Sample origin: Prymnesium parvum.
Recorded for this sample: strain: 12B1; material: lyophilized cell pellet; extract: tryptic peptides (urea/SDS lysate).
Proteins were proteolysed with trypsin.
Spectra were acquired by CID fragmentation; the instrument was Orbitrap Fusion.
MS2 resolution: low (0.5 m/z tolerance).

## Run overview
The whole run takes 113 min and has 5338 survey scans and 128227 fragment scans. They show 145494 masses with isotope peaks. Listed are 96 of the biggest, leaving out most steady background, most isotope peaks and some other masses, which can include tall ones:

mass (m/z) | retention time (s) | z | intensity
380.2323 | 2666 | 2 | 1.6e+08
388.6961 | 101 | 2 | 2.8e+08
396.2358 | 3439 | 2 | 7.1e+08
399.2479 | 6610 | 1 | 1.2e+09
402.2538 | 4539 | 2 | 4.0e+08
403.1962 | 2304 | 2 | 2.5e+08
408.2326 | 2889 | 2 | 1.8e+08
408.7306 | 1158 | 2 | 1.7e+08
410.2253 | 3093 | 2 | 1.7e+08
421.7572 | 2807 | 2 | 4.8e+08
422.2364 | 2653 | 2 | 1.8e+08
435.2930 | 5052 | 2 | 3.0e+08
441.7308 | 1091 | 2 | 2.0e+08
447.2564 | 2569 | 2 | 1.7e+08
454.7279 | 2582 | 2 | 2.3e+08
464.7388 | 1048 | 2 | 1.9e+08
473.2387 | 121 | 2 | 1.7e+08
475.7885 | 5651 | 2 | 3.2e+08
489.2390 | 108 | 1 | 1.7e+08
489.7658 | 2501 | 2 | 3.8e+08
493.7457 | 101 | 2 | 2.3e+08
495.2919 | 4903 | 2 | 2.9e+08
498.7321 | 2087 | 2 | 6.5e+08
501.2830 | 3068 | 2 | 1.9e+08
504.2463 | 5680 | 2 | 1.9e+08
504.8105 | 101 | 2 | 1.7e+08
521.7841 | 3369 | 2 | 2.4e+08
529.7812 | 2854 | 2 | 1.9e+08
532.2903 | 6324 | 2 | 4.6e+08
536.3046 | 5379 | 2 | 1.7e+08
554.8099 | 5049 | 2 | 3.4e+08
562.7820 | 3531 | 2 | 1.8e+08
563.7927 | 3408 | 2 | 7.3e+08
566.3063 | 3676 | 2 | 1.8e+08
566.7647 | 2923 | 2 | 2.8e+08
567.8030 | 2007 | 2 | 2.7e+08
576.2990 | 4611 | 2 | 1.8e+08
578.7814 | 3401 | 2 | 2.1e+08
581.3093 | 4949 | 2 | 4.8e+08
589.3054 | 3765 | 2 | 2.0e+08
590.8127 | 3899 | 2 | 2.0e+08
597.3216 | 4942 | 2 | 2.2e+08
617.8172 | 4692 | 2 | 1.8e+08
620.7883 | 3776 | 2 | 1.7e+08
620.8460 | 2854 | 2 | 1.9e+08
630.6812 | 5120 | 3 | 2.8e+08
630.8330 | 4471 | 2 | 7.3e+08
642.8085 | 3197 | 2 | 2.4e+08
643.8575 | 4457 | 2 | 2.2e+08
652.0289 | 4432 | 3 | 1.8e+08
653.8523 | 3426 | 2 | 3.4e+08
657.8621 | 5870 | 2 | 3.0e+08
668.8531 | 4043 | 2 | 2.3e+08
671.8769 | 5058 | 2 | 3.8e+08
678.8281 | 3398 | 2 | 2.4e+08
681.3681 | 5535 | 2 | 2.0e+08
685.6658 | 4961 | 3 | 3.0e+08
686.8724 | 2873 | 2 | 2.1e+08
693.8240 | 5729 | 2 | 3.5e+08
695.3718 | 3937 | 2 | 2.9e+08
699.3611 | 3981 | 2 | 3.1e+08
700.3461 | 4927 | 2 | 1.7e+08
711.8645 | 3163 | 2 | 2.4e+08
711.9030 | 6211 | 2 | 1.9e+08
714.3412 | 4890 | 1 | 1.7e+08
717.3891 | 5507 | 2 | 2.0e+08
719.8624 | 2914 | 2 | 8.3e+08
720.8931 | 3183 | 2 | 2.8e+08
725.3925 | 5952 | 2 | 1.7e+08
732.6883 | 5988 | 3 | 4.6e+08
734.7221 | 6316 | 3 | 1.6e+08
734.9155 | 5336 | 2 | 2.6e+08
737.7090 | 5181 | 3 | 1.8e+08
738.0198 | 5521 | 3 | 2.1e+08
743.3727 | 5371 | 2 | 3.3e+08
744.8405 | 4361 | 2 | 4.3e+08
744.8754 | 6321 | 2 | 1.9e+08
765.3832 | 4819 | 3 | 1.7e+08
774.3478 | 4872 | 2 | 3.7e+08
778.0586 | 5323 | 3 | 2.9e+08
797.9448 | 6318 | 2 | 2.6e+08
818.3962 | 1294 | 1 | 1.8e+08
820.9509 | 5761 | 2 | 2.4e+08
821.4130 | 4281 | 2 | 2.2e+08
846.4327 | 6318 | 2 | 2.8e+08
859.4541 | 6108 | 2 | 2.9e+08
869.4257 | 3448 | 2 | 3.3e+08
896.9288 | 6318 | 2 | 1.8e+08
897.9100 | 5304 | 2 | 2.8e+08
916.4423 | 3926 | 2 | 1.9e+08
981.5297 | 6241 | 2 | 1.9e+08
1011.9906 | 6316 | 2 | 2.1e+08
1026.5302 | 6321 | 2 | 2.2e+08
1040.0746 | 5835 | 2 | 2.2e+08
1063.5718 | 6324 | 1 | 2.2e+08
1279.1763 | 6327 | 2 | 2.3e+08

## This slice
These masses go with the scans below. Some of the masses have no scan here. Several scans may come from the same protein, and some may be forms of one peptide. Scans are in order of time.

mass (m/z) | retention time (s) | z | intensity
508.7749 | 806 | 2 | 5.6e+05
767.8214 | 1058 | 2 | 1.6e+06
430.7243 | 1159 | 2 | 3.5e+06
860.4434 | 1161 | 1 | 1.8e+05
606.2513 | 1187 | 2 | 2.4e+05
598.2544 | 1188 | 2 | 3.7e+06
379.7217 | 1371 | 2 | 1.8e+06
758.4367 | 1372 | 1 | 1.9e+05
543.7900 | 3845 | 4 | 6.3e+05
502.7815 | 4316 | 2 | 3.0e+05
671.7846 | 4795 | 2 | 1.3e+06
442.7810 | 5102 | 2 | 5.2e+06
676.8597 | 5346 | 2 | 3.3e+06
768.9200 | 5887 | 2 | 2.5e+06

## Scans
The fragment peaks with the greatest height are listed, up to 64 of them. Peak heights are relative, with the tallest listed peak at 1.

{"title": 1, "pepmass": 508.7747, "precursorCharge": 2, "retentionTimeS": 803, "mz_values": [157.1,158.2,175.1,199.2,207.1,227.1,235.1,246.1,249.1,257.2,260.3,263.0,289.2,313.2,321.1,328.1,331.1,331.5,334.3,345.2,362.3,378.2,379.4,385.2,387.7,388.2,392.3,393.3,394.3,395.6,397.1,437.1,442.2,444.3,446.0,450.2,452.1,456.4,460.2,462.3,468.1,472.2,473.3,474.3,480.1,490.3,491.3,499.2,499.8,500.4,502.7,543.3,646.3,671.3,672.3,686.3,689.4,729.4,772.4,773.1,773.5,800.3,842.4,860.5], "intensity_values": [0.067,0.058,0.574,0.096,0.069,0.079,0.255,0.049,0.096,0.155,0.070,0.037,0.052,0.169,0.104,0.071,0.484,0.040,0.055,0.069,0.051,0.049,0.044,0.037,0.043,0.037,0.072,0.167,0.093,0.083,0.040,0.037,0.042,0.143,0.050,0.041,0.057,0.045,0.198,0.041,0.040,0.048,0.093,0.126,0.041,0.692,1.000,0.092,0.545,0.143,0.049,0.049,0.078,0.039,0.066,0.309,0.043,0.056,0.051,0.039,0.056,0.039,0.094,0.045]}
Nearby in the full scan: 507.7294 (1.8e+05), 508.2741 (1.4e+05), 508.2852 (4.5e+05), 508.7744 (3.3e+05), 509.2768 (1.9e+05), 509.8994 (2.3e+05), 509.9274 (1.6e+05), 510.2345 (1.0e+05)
Peak labels: y1 175.1, y2 331.1, y6 689.4, y7 2+ 395.6, b2 227.1, b3 328.1, b4 385.2, b5 442.2, b7 686.3, b8 842.4, y1-H2O 157.1, y2-H2O 313.2, y6-H2O 671.3, y6-NH3 672.3, y7-H2O 772.4, a2 199.2, a6 543.3, precursor-H2O 2+ 499.8
Best hit: LITGGEDRR, probability 99%
Protein: Mitochondrial carrier protein (AB1Y20_020160, A0AB34JWA7)

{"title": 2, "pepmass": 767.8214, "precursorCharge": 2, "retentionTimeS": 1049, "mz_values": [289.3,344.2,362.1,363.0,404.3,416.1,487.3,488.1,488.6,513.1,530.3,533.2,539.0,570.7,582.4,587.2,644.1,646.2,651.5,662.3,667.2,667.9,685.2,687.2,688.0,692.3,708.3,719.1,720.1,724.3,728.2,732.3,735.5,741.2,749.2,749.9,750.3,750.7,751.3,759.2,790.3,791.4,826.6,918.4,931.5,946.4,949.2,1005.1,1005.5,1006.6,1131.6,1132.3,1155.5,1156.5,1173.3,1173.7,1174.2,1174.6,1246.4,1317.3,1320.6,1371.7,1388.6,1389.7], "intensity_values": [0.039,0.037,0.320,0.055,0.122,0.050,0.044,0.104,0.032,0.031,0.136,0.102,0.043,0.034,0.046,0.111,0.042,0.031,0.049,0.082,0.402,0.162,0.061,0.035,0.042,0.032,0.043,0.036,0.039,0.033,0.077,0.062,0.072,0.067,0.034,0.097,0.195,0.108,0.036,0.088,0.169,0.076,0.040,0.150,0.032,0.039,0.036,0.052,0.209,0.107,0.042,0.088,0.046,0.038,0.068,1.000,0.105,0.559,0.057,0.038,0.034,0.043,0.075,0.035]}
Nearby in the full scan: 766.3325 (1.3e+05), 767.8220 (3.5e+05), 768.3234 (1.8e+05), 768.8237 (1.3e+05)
Peak labels: y3 289.3, y4 404.3, y5 533.2, y6 662.3, y7 790.3, y8 918.4, y9 1005.5, y11 1173.7, y11 2+ 587.2, y12 2+ 667.2, y13 2+ 724.3, b3 362.1, b5 530.3, b10 1131.6, b11 1246.4, b13 1388.6, y11-H2O 1155.5, b3-H2O 344.2, b5-NH3 513.1, b3 isotope 363.0, y7 isotope 791.4, y9 isotope 1006.6, b13 isotope 1389.7
Best hit: SNC[Carbamidomethyl]PASQQEEDAAK, probability 99%
Protein: Valine--tRNA ligase, mitochondrial (AB1Y20_001147, A0AB34KA75)

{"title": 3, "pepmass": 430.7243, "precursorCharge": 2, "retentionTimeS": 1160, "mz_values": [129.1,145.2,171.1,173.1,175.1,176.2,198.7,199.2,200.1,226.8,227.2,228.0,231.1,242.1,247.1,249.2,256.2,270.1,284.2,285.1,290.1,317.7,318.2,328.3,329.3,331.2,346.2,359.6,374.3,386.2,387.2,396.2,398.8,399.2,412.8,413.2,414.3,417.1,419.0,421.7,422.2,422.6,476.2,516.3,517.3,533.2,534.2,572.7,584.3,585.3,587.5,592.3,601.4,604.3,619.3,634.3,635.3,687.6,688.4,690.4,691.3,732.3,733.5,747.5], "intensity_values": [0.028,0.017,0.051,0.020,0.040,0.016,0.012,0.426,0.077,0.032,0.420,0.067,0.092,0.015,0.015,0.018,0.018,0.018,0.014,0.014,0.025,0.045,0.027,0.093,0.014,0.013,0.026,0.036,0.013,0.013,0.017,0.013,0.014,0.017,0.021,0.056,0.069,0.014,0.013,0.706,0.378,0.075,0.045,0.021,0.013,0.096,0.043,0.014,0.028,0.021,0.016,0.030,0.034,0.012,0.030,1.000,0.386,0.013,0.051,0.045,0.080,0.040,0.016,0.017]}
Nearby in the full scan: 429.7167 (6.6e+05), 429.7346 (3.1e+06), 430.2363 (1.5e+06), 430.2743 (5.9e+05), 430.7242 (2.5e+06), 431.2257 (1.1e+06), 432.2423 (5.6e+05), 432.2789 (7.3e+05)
Against scan 1, the neutral mass is about 156.10 Da lighter. The peaks in common include scan 1's b2, b3 and y1. Moved by the same mass, divided by the ion's charge: that scan's y6 to 533.2 (y5 here), y7 2+ to 317.7 (y6 2+ here).
Peak labels: y1 175.1, y2 290.1, y4 476.2, y5 533.2, y6 634.3, y6 2+ 317.7, b2 227.2, b3 328.3, a2 199.2, a5 414.3, precursor-H2O 2+ 421.7, y5 isotope 534.2, y6 isotope 635.3
Best hit: LITGGEDR, probability 99%
Protein: Mitochondrial carrier protein (AB1Y20_020160, A0AB34JWA7)

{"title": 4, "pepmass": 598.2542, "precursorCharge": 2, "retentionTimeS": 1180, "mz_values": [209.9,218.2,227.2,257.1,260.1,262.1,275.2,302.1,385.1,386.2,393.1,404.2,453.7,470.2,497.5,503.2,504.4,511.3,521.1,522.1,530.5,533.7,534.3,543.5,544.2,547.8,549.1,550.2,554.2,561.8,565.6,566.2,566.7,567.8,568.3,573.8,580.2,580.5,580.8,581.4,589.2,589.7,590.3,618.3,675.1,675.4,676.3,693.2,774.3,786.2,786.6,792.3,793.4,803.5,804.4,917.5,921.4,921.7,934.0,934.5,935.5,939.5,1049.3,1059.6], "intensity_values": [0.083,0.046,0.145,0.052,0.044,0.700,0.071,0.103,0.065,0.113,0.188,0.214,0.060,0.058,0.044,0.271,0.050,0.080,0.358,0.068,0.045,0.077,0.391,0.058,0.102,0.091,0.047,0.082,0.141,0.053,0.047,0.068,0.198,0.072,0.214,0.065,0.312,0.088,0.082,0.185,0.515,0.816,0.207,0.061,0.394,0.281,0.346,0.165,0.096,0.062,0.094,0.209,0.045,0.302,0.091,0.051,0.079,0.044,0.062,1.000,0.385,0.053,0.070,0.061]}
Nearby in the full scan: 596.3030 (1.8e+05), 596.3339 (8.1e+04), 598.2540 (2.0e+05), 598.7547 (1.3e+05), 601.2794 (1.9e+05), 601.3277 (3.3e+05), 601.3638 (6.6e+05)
Peak labels: y2 275.2, y3 404.2, y5 618.3, y6 675.1, y7 803.5, y8 934.5, y9 2+ 547.8, b2 262.1, b3 393.1, b4 521.1, b6 693.2, b7 792.3, b8 921.4, b9 1049.3, y2-H2O 257.1, y3-H2O 386.2, b7-H2O 774.3, a5 550.2, y4 or b4-H2O 503.2, precursor-H2O 2+ 589.7, b4 isotope 522.1, b7 isotope 793.4, y7 isotope 804.4, y8 isotope 935.5
Best hit: TC[Carbamidomethyl]MQGDVEQK, probability 99%
Protein: Mitochondrial carrier protein (AB1Y20_020160, A0AB34JWA7)

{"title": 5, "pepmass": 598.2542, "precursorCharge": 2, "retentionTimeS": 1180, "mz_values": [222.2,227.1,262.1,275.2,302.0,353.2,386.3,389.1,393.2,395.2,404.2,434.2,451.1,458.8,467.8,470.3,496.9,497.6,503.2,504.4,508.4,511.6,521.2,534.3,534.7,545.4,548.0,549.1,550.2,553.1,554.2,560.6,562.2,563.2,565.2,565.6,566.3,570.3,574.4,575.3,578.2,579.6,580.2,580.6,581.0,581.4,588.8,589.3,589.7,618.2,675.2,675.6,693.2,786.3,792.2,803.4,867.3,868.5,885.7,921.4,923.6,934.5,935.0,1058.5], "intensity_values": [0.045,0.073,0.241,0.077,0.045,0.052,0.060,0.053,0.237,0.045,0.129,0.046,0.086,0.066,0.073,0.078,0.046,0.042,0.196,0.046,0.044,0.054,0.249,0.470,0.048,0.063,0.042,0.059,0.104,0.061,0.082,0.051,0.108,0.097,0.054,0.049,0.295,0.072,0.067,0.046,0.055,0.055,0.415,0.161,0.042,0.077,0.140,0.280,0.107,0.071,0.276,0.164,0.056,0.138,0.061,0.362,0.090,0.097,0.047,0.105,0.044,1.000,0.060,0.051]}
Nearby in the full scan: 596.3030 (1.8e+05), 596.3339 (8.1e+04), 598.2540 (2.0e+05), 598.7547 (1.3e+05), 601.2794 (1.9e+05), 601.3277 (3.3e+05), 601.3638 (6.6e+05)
The same precursor as scan 4 and at about the same time. Recurring here: that scan's b4, b6, b7, b8, y2, y3, y7 and y8.
Peak labels: y2 275.2, y3 404.2, y7 803.4, y8 934.5, y8 2+ 467.8, b2 262.1, b3 393.2, b4 521.2, b5 578.2, b6 693.2, b7 792.2, b8 921.4, y3-H2O 386.3, y7-NH3 786.3, b4-H2O 503.2, b6-H2O or y6 675.2, precursor-H2O 2+ 589.3
Best hit: TC[Carbamidomethyl]MQGDVEQK, probability 99%
Protein: Mitochondrial carrier protein (AB1Y20_020160, A0AB34JWA7)

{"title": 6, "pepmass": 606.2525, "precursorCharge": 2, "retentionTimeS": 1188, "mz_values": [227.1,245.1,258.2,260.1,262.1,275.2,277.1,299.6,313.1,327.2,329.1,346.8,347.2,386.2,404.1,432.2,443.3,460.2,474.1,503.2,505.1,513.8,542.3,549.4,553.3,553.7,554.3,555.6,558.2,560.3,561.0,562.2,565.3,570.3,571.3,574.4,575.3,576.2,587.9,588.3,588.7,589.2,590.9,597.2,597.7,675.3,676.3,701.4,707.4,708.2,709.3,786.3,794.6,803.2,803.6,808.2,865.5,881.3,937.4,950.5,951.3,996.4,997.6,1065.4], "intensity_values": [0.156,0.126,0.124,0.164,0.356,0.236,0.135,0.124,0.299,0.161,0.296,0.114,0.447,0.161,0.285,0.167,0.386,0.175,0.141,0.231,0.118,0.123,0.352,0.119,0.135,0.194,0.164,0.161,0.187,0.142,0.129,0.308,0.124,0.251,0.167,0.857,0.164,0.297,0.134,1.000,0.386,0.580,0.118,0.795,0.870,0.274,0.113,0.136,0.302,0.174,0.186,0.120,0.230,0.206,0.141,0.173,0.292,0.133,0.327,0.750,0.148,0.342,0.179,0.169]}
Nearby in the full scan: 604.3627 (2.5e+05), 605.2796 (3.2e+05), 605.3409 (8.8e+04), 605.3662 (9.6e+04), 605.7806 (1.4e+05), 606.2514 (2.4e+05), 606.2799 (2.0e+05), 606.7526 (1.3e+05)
Relative to scan 4, the neutral mass is about 16.00 Da heavier. The peaks in common include that scan's b2, y2, y3, y6 and y7. Shifted by that mass: that scan's b6 to 709.3, b7 to 808.2, b8 to 937.4, b9 to 1065.4, y8 to 950.5.
Peak labels: y2 275.2, y3 404.1, y4 503.2, y6 675.3, y7 803.2, y8 950.5, b2 262.1, b6 709.3, b7 808.2, b8 937.4, b9 1065.4, y3-H2O 386.2, y7-NH3 786.3, b5-H2O 576.2, precursor-H2O 2+ 597.2, y6 isotope 676.3
Best hit: TC[Carbamidomethyl]M[Oxidation]QGDVEQK, probability 99%
Protein: Mitochondrial carrier protein (AB1Y20_020160, A0AB34JWA7)

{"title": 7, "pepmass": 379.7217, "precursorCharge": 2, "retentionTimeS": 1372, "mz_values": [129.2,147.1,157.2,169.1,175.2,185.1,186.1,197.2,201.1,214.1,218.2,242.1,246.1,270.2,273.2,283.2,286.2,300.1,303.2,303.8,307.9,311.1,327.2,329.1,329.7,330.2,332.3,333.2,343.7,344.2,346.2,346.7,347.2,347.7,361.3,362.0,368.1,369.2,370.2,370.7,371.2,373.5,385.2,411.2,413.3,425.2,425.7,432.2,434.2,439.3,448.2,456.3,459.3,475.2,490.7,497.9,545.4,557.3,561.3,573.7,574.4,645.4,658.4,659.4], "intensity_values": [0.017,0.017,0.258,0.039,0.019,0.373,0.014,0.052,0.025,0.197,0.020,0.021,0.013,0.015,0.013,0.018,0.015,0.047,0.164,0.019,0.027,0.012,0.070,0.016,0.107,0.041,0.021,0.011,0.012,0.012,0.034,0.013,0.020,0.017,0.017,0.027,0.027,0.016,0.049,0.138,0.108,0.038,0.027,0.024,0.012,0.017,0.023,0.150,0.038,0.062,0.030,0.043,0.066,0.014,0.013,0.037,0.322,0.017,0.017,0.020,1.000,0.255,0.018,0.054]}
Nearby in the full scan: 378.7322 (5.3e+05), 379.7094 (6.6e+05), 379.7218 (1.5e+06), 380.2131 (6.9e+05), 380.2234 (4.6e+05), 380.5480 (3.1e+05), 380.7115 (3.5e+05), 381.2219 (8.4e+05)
Peak labels: y2 218.2, y3 346.2, y4 459.3, y5 574.4, y6 645.4, b2 185.1, b3 300.1, y2-NH3 201.1, a2 157.2, precursor-H2O 2+ 370.7
Best hit: LADLQAK, probability 99%
Protein: Valine--tRNA ligase, mitochondrial (AB1Y20_001147, A0AB34KA75)

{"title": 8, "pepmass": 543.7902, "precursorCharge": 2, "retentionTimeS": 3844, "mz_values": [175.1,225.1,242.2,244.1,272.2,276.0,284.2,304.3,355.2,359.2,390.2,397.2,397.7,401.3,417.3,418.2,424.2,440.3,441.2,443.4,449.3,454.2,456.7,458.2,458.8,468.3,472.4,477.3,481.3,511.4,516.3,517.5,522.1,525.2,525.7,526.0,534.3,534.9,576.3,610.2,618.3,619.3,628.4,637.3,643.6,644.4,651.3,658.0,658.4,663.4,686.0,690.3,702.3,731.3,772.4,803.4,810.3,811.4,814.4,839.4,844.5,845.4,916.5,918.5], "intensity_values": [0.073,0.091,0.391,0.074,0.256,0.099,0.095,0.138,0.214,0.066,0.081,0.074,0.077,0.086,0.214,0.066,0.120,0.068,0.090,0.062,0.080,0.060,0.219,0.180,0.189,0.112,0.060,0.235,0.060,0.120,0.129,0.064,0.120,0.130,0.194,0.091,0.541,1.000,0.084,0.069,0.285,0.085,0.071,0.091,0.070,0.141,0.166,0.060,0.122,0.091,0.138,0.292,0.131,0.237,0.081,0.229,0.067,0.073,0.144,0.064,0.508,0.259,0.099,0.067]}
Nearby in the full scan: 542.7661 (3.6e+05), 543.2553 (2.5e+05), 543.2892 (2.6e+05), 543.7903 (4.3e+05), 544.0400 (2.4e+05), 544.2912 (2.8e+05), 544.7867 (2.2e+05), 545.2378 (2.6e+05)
Peak labels: y1 175.1, y2 272.2, y3 401.3, y4 458.2, y5 618.3, y6 731.3, y7 844.5, b2 242.2, b3 355.2, b4 468.3, b5 628.4, b7 814.4, b2-NH3 225.1, precursor-H2O 2+ 534.3, y5 isotope 619.3, y7 isotope 845.4
Best hit: LQLLC[Carbamidomethyl]GEPR picked at isotope +1, probability 99%
Protein: Valine--tRNA ligase, mitochondrial (AB1Y20_001147, A0AB34KA75)

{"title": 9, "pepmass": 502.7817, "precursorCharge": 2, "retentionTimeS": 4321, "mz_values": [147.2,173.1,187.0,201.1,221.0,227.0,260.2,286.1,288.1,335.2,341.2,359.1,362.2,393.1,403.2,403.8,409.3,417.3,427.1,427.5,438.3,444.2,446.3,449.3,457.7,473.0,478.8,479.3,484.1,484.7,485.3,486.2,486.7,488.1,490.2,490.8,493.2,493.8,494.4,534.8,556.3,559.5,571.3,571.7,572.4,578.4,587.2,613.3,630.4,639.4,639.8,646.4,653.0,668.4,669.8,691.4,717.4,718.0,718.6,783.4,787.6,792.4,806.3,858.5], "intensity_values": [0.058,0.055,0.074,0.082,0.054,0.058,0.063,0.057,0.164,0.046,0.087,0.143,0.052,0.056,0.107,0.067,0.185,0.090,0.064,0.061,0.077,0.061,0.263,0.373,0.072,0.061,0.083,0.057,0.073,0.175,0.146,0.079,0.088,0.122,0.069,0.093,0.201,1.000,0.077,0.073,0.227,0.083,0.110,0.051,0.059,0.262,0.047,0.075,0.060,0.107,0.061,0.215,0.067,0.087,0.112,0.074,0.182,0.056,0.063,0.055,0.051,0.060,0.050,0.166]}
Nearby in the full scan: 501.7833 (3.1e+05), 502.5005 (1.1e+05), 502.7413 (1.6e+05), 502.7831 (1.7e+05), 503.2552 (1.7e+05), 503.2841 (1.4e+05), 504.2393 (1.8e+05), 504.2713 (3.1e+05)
Peak labels: y1 147.2, y4 446.3, y5 559.5, y7 717.4, b2 187.0, b3 288.1, b9 858.5, b4-H2O 341.2, b4 or y3 359.1, y6 or b7 646.4, precursor-H2O 2+ 493.8
Best hit: [Acetyl]-SGTASLSVIK, probability 99%
Protein: Uncharacterized protein (AB1Y20_013714, A0AB34II27)

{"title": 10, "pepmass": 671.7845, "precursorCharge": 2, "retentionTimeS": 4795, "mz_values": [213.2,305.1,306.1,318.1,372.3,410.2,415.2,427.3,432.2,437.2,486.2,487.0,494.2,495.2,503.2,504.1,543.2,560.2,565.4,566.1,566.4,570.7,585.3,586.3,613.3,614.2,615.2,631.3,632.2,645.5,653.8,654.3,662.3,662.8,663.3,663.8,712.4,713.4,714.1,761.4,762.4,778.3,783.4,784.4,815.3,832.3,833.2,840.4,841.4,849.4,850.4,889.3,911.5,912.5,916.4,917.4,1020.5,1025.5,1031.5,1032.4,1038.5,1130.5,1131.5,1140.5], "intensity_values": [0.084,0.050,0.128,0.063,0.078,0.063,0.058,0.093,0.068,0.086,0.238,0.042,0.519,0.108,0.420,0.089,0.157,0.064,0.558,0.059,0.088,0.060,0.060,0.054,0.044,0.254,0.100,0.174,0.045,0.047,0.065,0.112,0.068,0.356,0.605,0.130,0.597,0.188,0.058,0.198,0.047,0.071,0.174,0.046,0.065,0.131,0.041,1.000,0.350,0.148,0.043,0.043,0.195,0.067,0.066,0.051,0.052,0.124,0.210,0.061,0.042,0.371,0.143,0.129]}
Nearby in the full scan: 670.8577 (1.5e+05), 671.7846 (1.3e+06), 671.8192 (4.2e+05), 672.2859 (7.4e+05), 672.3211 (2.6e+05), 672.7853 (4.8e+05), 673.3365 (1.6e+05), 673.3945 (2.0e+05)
Peak labels: y2 306.1, y3 437.2, y4 494.2, y5 565.4, y6 712.4, y7 783.4, y8 840.4, y9 911.5, y10 1025.5, y11 1140.5, b3 318.1, b4 432.2, b5 503.2, b6 560.2, b7 631.3, b8 778.3, b9 849.4, b4-NH3 415.2, b5-NH3 486.2, b6-NH3 543.2, b7-H2O 613.3, b7-NH3 614.2, b8-NH3 761.4, b9-NH3 832.3, b10-NH3 889.3, b11-NH3 1020.5, precursor-H2O 2+ 662.8, b5-NH3 isotope 487.0, y4 isotope 495.2, b5 isotope 504.1, b7-NH3 isotope 615.2, b7 isotope 632.2, y6 isotope 713.4, b8-NH3 isotope 762.4, y7 isotope 784.4, b9-NH3 isotope 833.2, y8 isotope 841.4, b9 isotope 850.4, y9 isotope 912.5
Best hit: MADNAGAFAGMMR, probability 99%
Protein: Valine--tRNA ligase, mitochondrial (AB1Y20_001147, A0AB34KA75)

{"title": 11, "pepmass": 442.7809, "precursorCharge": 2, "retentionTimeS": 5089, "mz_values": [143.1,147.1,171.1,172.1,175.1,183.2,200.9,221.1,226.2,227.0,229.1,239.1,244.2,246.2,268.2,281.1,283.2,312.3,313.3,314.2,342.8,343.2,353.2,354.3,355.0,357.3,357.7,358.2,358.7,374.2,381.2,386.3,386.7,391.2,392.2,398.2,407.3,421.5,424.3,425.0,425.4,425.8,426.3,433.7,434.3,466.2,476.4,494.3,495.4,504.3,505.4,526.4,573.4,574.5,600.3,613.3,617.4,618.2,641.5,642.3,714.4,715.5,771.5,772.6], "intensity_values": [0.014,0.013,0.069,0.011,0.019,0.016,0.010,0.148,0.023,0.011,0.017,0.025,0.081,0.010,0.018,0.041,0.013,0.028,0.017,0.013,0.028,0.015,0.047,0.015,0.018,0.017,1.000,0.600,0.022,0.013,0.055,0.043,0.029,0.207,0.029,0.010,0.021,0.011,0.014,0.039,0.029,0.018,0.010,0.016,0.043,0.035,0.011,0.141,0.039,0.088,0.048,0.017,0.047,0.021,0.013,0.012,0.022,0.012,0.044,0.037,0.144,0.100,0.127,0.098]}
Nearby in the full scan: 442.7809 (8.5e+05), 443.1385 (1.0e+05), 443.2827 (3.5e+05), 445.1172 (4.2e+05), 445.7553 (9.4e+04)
Peak labels: y2 244.2, y3 391.2, y4 504.3, y5 617.4, y6 714.4, y6 2+ 357.7, y7 771.5, y7 2+ 386.3, b2 171.1, b4 381.2, b5 494.3, b6 641.5, y2-H2O 226.2, a4 353.2, y3 isotope 392.2, b5 isotope 495.4, y5 isotope 618.2
Best hit: LGPLLFPK, probability 99%
Protein: Mitochondrial carrier protein (AB1Y20_020160, A0AB34JWA7)

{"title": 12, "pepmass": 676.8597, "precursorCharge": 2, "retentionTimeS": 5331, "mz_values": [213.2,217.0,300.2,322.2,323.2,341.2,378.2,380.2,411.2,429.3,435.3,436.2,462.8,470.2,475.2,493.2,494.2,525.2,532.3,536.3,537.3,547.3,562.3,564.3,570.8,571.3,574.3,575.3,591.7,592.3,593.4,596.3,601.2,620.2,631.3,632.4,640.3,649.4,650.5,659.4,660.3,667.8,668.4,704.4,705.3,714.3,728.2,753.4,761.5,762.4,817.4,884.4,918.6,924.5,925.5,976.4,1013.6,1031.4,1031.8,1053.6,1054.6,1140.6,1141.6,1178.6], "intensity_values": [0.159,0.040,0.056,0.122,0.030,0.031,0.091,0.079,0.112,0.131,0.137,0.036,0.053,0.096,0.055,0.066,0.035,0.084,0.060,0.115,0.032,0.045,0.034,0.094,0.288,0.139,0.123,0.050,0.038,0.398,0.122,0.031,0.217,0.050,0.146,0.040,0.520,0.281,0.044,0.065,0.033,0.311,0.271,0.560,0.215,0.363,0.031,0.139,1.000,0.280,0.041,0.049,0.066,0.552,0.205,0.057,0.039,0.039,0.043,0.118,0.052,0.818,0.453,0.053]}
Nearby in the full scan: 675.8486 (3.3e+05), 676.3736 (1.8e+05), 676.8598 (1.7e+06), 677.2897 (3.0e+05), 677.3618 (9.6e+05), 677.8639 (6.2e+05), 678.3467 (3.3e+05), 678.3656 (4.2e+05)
Peak labels: y2 322.2, y3 435.3, y4 536.3, y6 704.4, y7 761.5, y8 924.5, y8 2+ 462.8, y9 1053.6, y10 1140.6, y10 2+ 570.8, b2 213.2, b3 300.2, b4 429.3, b5 592.3, b6 649.4, b8 817.4, b9 918.6, b11 1178.6, b4-H2O 411.2, b5-H2O 574.3, b6-H2O 631.3, b10-H2O 1013.6, a5 564.3, precursor-H2O 2+ 667.8, y3 isotope 436.2, y4 isotope 537.3, b5 isotope 593.4, b6-H2O isotope 632.4, b6 isotope 650.5, y6 isotope 705.3, y7 isotope 762.4, y8 isotope 925.5, y9 isotope 1054.6, y10 isotope 1141.6
Best hit: IVSEYGPATLFR, probability 99%
Protein: Mitochondrial carrier protein (AB1Y20_020160, A0AB34JWA7)

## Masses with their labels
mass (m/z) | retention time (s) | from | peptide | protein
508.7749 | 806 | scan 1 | LITGGEDRR | Mitochondrial carrier protein (A0AB34JWA7)
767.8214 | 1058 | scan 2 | SNC[Carbamidomethyl]PASQQEEDAAK | Valine--tRNA ligase, mitochondrial (A0AB34KA75)
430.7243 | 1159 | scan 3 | LITGGEDR | Mitochondrial carrier protein (A0AB34JWA7)
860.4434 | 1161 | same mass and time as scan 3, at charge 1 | LITGGEDR | Mitochondrial carrier protein (A0AB34JWA7)
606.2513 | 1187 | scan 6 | TC[Carbamidomethyl]M[Oxidation]QGDVEQK | Mitochondrial carrier protein (A0AB34JWA7)
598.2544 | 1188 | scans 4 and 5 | TC[Carbamidomethyl]MQGDVEQK | Mitochondrial carrier protein (A0AB34JWA7)
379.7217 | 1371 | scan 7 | LADLQAK | Valine--tRNA ligase, mitochondrial (A0AB34KA75)
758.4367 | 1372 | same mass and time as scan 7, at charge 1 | LADLQAK | Valine--tRNA ligase, mitochondrial (A0AB34KA75)
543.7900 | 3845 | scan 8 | LQLLC[Carbamidomethyl]GEPR picked at isotope +1 | Valine--tRNA ligase, mitochondrial (A0AB34KA75)
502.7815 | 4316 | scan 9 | [Acetyl]-SGTASLSVIK | Uncharacterized protein (A0AB34II27)
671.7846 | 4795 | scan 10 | MADNAGAFAGMMR | Valine--tRNA ligase, mitochondrial (A0AB34KA75)
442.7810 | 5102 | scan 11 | LGPLLFPK | Mitochondrial carrier protein (A0AB34JWA7)
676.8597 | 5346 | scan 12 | IVSEYGPATLFR | Mitochondrial carrier protein (A0AB34JWA7)
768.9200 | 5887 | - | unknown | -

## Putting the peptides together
- Scans 1, 3, 4, 5, 6, 11 and 12: 5 peptides of Mitochondrial carrier protein (AB1Y20_020160, A0AB34JWA7). These scans cover residues 82-90, 135-146, 208-217 and 263-270 of its 276 residues.
- Scans 2, 7, 8 and 10: 4 peptides of Valine--tRNA ligase, mitochondrial (AB1Y20_001147, A0AB34KA75). These scans cover residues 688-700, 940-946, 1151-1159 and 1315-1328 of its 1356 residues.